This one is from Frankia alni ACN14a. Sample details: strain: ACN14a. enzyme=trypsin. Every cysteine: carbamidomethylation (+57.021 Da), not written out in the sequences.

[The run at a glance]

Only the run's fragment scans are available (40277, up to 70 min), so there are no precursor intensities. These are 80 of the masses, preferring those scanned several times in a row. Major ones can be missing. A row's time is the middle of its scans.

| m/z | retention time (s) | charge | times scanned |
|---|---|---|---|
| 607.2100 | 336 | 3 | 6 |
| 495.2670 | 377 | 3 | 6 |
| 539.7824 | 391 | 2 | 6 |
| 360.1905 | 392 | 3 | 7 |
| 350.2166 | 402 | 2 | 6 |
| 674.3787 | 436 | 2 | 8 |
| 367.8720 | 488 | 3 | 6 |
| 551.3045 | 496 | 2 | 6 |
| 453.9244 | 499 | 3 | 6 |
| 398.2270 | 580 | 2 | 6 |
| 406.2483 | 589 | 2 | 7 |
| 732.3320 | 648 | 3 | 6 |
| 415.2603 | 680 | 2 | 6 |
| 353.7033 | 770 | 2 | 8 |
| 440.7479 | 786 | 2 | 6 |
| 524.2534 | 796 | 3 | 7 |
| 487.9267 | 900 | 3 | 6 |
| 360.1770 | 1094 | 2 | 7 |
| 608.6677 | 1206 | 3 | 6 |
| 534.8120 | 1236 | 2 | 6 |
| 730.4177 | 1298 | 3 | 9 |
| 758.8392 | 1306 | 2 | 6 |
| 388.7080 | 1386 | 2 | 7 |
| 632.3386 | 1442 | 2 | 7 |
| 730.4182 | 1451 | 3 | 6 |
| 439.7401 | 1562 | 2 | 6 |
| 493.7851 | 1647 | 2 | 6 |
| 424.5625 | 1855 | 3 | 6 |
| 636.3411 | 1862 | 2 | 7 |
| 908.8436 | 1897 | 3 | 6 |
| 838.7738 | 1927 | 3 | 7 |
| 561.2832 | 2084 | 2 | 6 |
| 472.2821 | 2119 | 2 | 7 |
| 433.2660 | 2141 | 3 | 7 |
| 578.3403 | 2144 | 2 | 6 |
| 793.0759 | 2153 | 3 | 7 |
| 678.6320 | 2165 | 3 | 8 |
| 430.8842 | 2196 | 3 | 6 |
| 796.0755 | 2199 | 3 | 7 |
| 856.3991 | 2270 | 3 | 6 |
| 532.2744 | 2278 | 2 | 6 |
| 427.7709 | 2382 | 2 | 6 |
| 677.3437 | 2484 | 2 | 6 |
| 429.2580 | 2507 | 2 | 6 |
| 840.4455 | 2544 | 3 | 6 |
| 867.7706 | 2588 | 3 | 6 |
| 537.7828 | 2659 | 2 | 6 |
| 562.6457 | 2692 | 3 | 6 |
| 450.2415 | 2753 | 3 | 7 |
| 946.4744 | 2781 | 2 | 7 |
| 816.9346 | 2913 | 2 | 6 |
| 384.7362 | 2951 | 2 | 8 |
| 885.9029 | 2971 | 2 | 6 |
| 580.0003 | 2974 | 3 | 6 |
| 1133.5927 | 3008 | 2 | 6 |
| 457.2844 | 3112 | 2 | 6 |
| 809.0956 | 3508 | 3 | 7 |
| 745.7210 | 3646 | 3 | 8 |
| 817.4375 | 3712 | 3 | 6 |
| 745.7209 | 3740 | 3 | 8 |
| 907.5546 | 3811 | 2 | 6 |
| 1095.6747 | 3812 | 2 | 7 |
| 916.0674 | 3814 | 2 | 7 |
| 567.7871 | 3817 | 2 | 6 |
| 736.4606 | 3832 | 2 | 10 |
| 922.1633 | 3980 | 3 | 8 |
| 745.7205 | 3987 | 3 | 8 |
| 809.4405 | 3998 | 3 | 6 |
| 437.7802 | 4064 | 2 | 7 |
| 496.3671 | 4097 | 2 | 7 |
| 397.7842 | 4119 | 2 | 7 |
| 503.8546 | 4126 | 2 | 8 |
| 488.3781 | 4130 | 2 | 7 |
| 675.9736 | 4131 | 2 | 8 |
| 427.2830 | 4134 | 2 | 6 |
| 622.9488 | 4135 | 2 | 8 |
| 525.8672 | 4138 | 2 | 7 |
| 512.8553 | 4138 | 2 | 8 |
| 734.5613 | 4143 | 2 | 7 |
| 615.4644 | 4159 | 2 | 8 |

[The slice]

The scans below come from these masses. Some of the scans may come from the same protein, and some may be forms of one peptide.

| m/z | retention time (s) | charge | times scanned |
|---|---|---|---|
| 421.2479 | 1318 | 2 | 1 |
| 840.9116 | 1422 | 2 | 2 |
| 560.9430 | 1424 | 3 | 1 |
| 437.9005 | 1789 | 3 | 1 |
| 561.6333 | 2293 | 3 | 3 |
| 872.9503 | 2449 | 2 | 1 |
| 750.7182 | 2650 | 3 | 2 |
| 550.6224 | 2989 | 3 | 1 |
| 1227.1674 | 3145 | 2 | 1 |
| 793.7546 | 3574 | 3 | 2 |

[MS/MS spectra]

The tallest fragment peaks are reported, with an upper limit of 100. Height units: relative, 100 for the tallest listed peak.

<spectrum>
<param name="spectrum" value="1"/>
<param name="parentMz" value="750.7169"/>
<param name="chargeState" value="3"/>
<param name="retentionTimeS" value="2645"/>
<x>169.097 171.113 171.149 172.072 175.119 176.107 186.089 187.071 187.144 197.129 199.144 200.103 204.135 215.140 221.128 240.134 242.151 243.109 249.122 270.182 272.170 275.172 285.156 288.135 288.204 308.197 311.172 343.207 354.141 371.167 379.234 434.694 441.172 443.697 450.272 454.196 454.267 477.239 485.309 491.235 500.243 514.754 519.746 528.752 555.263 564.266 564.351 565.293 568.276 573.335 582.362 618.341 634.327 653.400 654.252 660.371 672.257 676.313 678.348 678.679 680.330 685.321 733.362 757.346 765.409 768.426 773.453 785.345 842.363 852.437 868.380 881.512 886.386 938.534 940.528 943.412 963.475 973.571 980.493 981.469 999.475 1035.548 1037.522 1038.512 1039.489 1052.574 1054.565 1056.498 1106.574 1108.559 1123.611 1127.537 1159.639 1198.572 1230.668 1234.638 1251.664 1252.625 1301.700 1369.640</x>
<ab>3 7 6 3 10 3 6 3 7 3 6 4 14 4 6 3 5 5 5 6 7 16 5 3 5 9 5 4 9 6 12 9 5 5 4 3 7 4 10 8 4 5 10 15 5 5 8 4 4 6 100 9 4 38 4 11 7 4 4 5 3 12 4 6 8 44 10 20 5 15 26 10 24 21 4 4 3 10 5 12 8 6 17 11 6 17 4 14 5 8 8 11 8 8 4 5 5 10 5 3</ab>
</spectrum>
ID: SEHSSSGLTLGAANGLDAPPLAGK
How sure: 0.99
Assigned peaks: 582.362 is y6; 768.426 is y8; 653.400 is y7; 868.380 is b9-H2O; 886.386 is b9; 938.534 is y10; 785.345 is b8; 1052.574 is y11; 275.172 is y3; 528.752 is b11++; 204.135 is y2; 1056.498 is b11; 981.469 is b10-H2O; 379.234 is APPL internal; 685.321 is b15++; 1127.537 is b12; 881.512 is y9; 485.309 is y5; 519.746 is b11-H2O++; 434.694 is b9-H2O++; 308.197 is PPL internal; 354.141 is b3; 1123.611 is y12; 999.475 is b10; 1198.572 is b13; 491.235 is b10-H2O++; 171.113 is GL internal; 672.257 is b7; 187.144 is LT-CO internal; 1035.548 is y11-NH3; 186.089 is AN internal; 757.346 is a8; 443.697 is b9++; 555.263 is b12-H2O++; 1234.638 is y14-NH3; 441.172 is b4; 243.109 is ANG internal; 242.151 is LGA internal; 285.156 is NGL internal; 1251.664 is y14; 564.266 is b12++; 654.252 is b7-H2O; 676.313 is b15-H2O++; 500.243 is b10++; 215.140 is LT internal; 200.103 is GAA internal; 172.072 is NG internal; 197.129 is LT-H2O internal; 187.071 is DA internal; 1369.640 is b15; 169.097 is AP internal

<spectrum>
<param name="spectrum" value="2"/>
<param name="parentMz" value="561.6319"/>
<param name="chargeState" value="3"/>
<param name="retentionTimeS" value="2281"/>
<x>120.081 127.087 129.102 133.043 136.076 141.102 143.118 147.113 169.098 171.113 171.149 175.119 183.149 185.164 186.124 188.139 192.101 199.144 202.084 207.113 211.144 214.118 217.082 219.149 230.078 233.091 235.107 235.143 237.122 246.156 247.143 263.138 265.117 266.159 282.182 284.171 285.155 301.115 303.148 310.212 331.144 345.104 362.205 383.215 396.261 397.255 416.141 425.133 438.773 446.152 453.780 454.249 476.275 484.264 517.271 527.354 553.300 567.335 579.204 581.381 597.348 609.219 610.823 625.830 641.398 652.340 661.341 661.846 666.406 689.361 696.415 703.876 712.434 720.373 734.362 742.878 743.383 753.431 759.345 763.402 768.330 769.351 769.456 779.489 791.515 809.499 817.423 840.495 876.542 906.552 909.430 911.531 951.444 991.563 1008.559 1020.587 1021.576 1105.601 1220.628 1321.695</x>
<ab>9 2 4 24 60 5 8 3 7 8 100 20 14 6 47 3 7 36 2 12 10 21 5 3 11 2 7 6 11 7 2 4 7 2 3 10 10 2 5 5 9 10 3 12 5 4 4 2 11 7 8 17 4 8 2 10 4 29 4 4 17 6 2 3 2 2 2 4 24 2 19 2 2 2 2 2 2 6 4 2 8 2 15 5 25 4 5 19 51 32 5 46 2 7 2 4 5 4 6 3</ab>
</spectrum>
ID: VVYTDNDPIVLAHAR
How sure: 0.99
Assigned peaks: 171.149 is a2; 136.076 is immonium Y; 876.542 is y8; 199.144 is b2; 567.335 is y5; 666.406 is y6; 175.119 is y1; 454.249 is y4; 183.149 is PI-CO internal; 383.215 is y3; 237.122 is YT-CO internal; 230.078 is DN internal; 438.773 is y8++; 211.144 is PI internal; 345.104 is DND internal; 284.171 is y5++; 446.152 is TDND internal; 265.117 is YT internal; 246.156 is y2; 991.563 is y9; 235.143 is VY-CO internal; 1220.628 is y11; 217.082 is TD internal; 310.212 is PIV internal; 779.489 is y7; 263.138 is VY internal; 553.300 is y10++; 1105.601 is y10; 362.205 is b3; 1321.695 is y12; 743.383 is y13++ isotope; 610.823 is y11++; 202.084 is DN-CO internal; 742.878 is y13++; 661.341 is y12++; 734.362 is y13-NH3++; 652.340 is y12-H2O++

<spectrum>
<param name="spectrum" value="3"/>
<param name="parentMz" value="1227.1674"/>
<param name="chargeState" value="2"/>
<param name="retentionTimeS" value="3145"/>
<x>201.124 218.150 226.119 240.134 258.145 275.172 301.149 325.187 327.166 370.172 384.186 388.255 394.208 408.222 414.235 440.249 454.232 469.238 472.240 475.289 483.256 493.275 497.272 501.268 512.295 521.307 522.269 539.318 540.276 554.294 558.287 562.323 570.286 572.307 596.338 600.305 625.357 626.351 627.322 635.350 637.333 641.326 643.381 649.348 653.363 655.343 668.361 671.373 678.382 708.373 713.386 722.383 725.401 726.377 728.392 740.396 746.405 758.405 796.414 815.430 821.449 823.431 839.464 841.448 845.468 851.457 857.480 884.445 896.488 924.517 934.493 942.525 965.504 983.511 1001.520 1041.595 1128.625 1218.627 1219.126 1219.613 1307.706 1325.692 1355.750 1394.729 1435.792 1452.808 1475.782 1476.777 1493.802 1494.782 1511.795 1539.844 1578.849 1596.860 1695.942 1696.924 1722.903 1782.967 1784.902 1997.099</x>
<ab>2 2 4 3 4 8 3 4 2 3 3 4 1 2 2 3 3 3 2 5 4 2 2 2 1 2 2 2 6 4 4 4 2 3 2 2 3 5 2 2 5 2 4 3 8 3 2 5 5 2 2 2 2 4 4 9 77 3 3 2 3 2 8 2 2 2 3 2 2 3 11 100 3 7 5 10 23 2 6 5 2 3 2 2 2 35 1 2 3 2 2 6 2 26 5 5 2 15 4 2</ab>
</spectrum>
ID: LGSLSGGVSVGSPQVSVPVPSSSIGAK
How sure: 0.99
Assigned peaks: 942.525 is y10; 746.405 is y8; 1452.808 is y15; 1596.860 is y17; 1128.625 is y12; 1782.967 is y19; 1041.595 is y11; 740.396 is b9-H2O; 653.363 is b8-H2O; 839.464 is b10-H2O; 275.172 is y3; 983.511 is b12-H2O; 1539.844 is y16; 1001.520 is b12; 1695.942 is y18; 475.289 is y5; 671.373 is b8; 678.382 is y14++; 325.187 is PQV internal; 554.294 is b7-H2O; 643.381 is a8; 258.145 is b3; 226.119 is PQ internal; 562.323 is y6; 728.392 is y8-H2O; 388.255 is y4; 758.405 is b9; 1493.802 is b17-H2O; 857.480 is b10; 1325.692 is b15; 240.134 is b3-H2O; 649.348 is y7; 370.172 is GSPQ internal; 572.307 is b7; 440.249 is b5-H2O; 301.149 is SGGV internal; 924.517 is y10-H2O; 845.468 is y9; 1307.706 is b15-H2O; 896.488 is b11-H2O; 1494.782 is b17-NH3; 1511.795 is b17; 414.235 is QVSV internal; 1394.729 is b16-H2O; 1355.750 is y14; 472.240 is PSSSI internal; 1578.849 is y17-H2O; 1435.792 is y15-NH3; 218.150 is y2; 497.272 is b6-H2O; 201.124 is y2-NH3

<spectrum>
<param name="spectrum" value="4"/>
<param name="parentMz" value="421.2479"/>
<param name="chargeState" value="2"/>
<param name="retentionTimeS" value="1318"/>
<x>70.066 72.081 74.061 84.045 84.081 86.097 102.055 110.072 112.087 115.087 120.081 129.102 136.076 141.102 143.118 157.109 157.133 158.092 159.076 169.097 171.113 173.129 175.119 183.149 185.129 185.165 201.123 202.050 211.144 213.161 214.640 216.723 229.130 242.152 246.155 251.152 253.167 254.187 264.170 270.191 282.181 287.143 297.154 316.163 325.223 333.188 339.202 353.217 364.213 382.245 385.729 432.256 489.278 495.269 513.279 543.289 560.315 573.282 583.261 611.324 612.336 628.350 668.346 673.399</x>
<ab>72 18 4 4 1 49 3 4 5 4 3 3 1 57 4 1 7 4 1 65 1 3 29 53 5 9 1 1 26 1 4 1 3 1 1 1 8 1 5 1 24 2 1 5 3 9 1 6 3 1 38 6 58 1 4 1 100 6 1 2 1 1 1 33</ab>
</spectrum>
ID: APLAGVSAR
How sure: 0.99
Assigned peaks: 560.315 is y6; 70.066 is immonium P; 169.097 is b2; 489.278 is y5; 141.102 is a2; 183.149 is PL-CO internal; 86.097 is immonium L/I; 385.729 is y8++; 673.399 is y7; 175.119 is y1; 211.144 is PL internal; 282.181 is b3; 72.081 is immonium V; 333.188 is y3; 157.133 is LA-CO internal; 432.256 is y4; 353.217 is b4; 316.163 is y3-NH3; 264.170 is b3-H2O; 185.129 is LA internal; 112.087 is immonium R-NH3; 158.092 is y1-NH3; 325.223 is a4; 229.130 is y2-NH3; 157.109 is y1-H2O; 242.152 is LAG internal; 159.076 is SA internal; 339.202 is PLAG internal; 543.289 is y6-NH3; 246.155 is y2; 254.187 is a3

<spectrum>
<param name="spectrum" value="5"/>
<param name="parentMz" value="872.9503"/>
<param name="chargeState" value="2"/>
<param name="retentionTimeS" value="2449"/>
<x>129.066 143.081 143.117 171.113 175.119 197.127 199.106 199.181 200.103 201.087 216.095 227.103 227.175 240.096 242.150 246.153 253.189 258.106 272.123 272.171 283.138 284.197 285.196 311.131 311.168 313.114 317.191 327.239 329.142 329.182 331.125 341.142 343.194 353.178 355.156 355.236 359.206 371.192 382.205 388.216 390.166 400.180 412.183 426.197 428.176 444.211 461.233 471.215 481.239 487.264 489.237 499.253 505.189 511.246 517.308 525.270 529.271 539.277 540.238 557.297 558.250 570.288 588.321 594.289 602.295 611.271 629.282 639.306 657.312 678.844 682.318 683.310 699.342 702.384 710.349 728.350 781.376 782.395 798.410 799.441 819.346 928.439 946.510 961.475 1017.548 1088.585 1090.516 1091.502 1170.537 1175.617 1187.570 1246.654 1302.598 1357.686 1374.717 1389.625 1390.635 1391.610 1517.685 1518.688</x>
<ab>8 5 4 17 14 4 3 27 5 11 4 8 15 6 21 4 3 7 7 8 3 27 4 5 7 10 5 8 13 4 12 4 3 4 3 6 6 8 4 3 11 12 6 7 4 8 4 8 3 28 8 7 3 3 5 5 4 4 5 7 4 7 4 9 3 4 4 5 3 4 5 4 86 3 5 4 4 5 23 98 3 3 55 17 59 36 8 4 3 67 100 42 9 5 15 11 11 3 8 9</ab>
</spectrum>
ID: VAAEQASAAFPNASLAAR
How sure: 0.99
Assigned peaks: 799.441 is y8; 1175.617 is y12; 1017.548 is y10; 946.510 is y9; 1246.654 is y13; 1088.585 is y11; 242.150 is b3; 171.113 is b2; 1374.717 is y14; 175.119 is y1; 400.180 is AAEQ internal; 201.087 is AE internal; 371.192 is b4; 258.106 is EQ internal; 570.288 is b6; 272.123 is AAE internal; 499.253 is b5; 240.096 is EQ-H2O internal; 639.306 is b7-H2O; 317.191 is y3; 143.081 is AA internal; 517.308 is y5; 710.349 is b8-H2O; 200.103 is QA internal; 1357.686 is y14-NH3; 728.350 is b8; 246.153 is y2; 143.117 is a2; 353.178 is b4-H2O; 781.376 is b9-H2O; 702.384 is y7; 283.138 is PNA internal; 481.239 is b5-H2O

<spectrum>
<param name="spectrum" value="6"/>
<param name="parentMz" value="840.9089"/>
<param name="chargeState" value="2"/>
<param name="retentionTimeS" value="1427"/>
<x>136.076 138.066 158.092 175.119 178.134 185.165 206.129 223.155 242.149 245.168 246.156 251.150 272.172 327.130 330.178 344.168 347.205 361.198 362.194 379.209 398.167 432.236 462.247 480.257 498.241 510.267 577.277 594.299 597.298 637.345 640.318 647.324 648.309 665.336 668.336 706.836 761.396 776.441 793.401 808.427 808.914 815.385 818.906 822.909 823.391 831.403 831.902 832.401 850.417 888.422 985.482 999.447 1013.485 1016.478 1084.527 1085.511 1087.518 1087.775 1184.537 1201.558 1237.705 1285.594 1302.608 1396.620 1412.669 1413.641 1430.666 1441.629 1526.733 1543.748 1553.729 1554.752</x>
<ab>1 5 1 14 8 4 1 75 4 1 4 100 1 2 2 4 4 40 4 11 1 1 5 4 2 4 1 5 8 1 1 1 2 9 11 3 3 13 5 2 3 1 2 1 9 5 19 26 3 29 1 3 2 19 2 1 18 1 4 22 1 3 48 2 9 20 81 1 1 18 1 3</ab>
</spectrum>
ID: HLQTNAQGYASYTAR
How sure: 0.99
Assigned peaks: 251.150 is b2; 1430.666 is y13; 223.155 is a2; 1302.608 is y12; 361.198 is b3-H2O; 888.422 is y8; 832.401 is precursor-NH3++; 1201.558 is y11; 1413.641 is y13-NH3; 1016.478 is y9; 831.902 is precursor-H2O++; 1543.748 is y14; 1087.518 is y10; 175.119 is y1; 668.336 is y6; 379.209 is b3; 665.336 is b6; 597.298 is y5; 594.299 is b5; 831.403 is y7; 462.247 is b4-H2O; 793.401 is b7; 480.257 is b4; 510.267 is y4; 246.156 is y2; 347.205 is y3; 242.149 is LQ internal; 1184.537 is y11-NH3; 706.836 is y13-H2O++; 850.417 is b8; 999.447 is y9-NH3; 648.309 is b6-NH3; 1013.485 is b9; 1084.527 is b10; 498.241 is b9-H2O++; 330.178 is y3-NH3; 647.324 is b6-H2O; 136.076 is immonium Y; 637.345 is a6; 577.277 is b5-NH3; 1526.733 is y14-NH3; 985.482 is a9; 158.092 is y1-NH3

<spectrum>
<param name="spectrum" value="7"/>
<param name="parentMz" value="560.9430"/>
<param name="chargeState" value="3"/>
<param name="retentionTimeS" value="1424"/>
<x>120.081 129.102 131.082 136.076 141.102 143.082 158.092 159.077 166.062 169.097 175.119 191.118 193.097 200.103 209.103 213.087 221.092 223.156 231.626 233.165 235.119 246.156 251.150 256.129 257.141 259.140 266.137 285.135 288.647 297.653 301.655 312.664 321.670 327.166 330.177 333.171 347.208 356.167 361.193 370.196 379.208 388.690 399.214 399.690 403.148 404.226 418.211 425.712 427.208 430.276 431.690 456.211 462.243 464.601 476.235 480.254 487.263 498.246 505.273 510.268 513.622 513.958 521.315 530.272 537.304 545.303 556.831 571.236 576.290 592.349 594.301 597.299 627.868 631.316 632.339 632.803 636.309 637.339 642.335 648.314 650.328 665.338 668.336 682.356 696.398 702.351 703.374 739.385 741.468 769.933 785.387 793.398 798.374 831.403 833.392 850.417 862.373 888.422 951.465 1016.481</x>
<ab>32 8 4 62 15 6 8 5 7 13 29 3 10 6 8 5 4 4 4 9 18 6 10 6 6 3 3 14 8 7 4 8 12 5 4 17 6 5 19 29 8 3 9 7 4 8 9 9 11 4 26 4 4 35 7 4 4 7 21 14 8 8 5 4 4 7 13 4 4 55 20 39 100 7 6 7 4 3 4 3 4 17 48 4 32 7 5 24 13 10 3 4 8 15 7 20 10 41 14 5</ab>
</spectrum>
The same neutral mass as scan 6, at another charge and at about the same time. The peaks in common include that scan's y2, y3, y4, y5, y6, y7, y8 and y9.
ID: HLQTNAQGYASYTAR
How sure: 0.99
Assigned peaks: 136.076 is immonium Y; 668.336 is y6; 888.422 is y8; 597.299 is y5; 175.119 is y1; 850.417 is b8; 594.301 is b5; 665.338 is b6; 333.171 is b6++; 831.403 is y7; 510.268 is y4; 251.150 is b2; 425.712 is b8++; 288.647 is b5-H2O++; 379.208 is b3; 158.092 is y1-NH3; 833.392 is b8-NH3; 297.653 is b5++; 347.208 is y3; 246.156 is y2; 1016.481 is y9; 793.398 is b7; 650.328 is y6-H2O; 576.290 is b5-H2O; 330.177 is y3-NH3; 480.254 is b4; 223.156 is a2; 231.626 is b4-H2O++; 462.243 is b4-H2O; 637.339 is a6; 388.690 is b7-NH3++; 648.314 is b6-NH3

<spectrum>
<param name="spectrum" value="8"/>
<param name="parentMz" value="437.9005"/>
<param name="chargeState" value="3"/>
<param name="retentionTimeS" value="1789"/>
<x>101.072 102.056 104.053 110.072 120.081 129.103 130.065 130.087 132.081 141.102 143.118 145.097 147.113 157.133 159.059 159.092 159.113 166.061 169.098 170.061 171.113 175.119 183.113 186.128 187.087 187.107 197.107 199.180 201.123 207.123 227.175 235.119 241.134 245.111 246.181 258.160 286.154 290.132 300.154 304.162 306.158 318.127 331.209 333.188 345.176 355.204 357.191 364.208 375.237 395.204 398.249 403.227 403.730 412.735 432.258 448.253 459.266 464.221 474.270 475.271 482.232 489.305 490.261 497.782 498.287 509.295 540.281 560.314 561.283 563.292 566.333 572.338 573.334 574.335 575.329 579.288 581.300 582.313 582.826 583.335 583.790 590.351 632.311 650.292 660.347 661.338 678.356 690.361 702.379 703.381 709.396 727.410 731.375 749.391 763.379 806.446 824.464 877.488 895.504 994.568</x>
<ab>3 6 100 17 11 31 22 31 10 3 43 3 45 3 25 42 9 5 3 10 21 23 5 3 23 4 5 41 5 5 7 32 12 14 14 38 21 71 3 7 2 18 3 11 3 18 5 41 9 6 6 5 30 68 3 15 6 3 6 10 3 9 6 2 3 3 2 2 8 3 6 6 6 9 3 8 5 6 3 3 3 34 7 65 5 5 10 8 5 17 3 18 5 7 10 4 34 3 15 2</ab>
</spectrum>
ID: MWVAPHTGSVVK
How sure: 0.99
Assigned peaks: 104.053 is immonium M; 290.132 is a2; 412.735 is y8++; 147.113 is y1; 159.092 is immonium W; 364.208 is y7++; 258.160 is WV-CO internal; 590.351 is y6; 824.464 is y8; 235.119 is PH internal; 130.087 is y1-NH3; 129.103 is y1-H2O; 403.730 is y8-H2O++; 286.154 is WV internal; 727.410 is y7; 318.127 is b2; 355.204 is y7-H2O++; 110.072 is immonium H; 448.253 is y9++; 895.504 is y9; 246.181 is y2; 489.305 is y5; 159.113 is SV-CO internal; 579.288 is PHTGSV internal; 582.313 is y11-NH3++; 572.338 is y6-H2O; 357.191 is WVA internal; 207.123 is PH-CO internal; 187.107 is SV internal; 806.446 is y8-H2O; 709.396 is y7-H2O; 141.102 is AP-CO internal; 877.488 is y9-H2O; 345.176 is TGSV internal; 169.098 is AP internal; 306.158 is APH internal; 994.568 is y10
Further peaks fit a co-eluting peptide: GIEVAVER [z=2] - 171.113 is b2; 175.119 is y1; 300.154 is b3; 304.162 is y2; 403.227 is y3; 474.270 is y4; 573.334 is y5; 702.379 is y6

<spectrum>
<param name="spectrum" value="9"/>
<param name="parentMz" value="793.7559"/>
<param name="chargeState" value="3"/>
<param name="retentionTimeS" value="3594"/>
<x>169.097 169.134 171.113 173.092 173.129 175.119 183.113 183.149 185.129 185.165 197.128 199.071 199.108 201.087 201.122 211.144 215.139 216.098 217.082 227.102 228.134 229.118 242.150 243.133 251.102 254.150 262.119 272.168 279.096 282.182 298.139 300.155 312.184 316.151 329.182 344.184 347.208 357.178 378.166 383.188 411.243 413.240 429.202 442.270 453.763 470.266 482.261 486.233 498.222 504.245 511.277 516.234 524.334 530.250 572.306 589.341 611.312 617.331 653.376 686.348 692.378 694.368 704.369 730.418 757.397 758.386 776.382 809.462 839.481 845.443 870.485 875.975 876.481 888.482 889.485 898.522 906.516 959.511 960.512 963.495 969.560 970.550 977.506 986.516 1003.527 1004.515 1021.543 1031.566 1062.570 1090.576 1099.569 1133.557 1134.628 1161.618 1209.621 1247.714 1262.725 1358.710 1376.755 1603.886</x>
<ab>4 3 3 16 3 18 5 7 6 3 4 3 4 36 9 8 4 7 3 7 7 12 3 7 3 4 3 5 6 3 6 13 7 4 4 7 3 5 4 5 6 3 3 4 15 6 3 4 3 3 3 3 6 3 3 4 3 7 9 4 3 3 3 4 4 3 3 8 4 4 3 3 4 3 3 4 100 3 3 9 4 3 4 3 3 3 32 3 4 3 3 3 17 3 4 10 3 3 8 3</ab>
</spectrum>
ID: AEVESLFGGLELIDPGVELVHR
How sure: 0.99
Assigned peaks: 906.516 is y8; 201.087 is b2; 1021.543 is y9; 175.119 is y1; 1134.628 is y10; 173.092 is a2; 453.763 is y8++; 300.155 is b3; 229.118 is EV internal; 1247.714 is y11; 201.122 is SL internal; 653.376 is y5; 1376.755 is y12; 809.462 is y7; 312.184 is y2; 228.134 is GGL internal; 243.133 is LE internal; 524.334 is y4; 298.139 is VES-H2O internal; 411.243 is y3; 183.113 is SL-H2O internal; 357.178 is GGLE internal; 876.481 is y16++ isotope; 254.150 is PGV internal; 316.151 is VES internal; 215.139 is LE-CO internal; 171.113 is GL internal; 262.119 is FGG internal; 217.082 is ES internal; 173.129 is SL-CO internal; 429.202 is b4; 875.975 is y16++; 1031.566 is y19-H2O++; 1358.710 is b13; 611.312 is b6-H2O; 1004.515 is y9-NH3; 776.382 is b7; 498.222 is b5-H2O; 511.277 is y9++; 889.485 is y8-NH3; 1603.886 is y15; 516.234 is b5; 413.240 is GLEL internal; 199.071 is ES-H2O internal

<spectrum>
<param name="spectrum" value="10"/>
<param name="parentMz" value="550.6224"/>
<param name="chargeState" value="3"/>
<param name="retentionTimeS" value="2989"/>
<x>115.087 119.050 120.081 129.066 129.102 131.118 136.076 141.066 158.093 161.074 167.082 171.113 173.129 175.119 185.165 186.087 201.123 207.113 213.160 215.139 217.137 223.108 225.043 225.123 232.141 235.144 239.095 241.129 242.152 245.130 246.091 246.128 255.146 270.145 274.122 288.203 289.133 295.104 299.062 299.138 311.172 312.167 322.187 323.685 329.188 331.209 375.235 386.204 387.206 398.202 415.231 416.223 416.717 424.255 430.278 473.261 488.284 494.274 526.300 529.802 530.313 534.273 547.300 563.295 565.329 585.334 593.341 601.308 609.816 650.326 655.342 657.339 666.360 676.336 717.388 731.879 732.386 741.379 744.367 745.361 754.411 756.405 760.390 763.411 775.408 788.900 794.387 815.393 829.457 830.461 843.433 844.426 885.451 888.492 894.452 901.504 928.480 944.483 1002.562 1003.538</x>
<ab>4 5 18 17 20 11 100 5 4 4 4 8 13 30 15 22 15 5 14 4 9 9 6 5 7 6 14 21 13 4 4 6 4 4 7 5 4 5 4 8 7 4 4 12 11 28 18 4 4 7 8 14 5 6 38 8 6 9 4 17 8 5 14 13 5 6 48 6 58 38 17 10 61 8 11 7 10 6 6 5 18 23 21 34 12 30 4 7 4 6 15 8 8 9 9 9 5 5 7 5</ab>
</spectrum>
ID: LQSIYTTSYYVGRV
How sure: 0.99
Assigned peaks: 136.076 is immonium Y; 593.341 is y5; 430.278 is y4; 331.209 is y3; 756.405 is y6; 843.433 is y7; 242.152 is b2; 894.452 is b8; 311.172 is b3-H2O; 424.255 is b4-H2O; 944.483 is y8; 225.123 is b2-NH3

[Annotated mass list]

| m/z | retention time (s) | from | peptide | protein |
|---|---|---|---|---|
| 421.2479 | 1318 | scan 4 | APLAGVSAR | Peptidase (Q0RSY9) |
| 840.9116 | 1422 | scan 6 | HLQTNAQGYASYTAR | Peptidase (Q0RSY9) |
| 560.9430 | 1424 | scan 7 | HLQTNAQGYASYTAR | Peptidase (Q0RSY9) |
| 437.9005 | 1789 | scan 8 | MWVAPHTGSVVK | Peptidase (Q0RSY9) |
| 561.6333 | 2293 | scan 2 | VVYTDNDPIVLAHAR | Methyltransferase (Q0RQ28) |
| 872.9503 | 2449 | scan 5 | VAAEQASAAFPNASLAAR | Methyltransferase (Q0RQ28) |
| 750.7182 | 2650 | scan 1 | SEHSSSGLTLGAANGLDAPPLAGK | Peptidase (Q0RSY9) |
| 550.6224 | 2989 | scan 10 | LQSIYTTSYYVGRV | Peptidase (Q0RSY9) |
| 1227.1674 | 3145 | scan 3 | LGSLSGGVSVGSPQVSVPVPSSSIGAK | Peptidase (Q0RSY9) |
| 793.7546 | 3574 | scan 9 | AEVESLFGGLELIDPGVELVHR | Methyltransferase (Q0RQ28) |

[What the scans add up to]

- Scans 1, 3, 4, 6, 7, 8 and 10: 6 peptides of Peptidase (FRAAL0640, Q0RSY9). These scans cover residues 47-70, 125-139, 174-209 and 294-319 of its 319 residues.
- Scans 2, 5 and 9: 3 peptides of Methyltransferase (FRAAL1695, Q0RQ28). These scans cover residues 54-71, 119-133 and 240-261 of its 287 residues.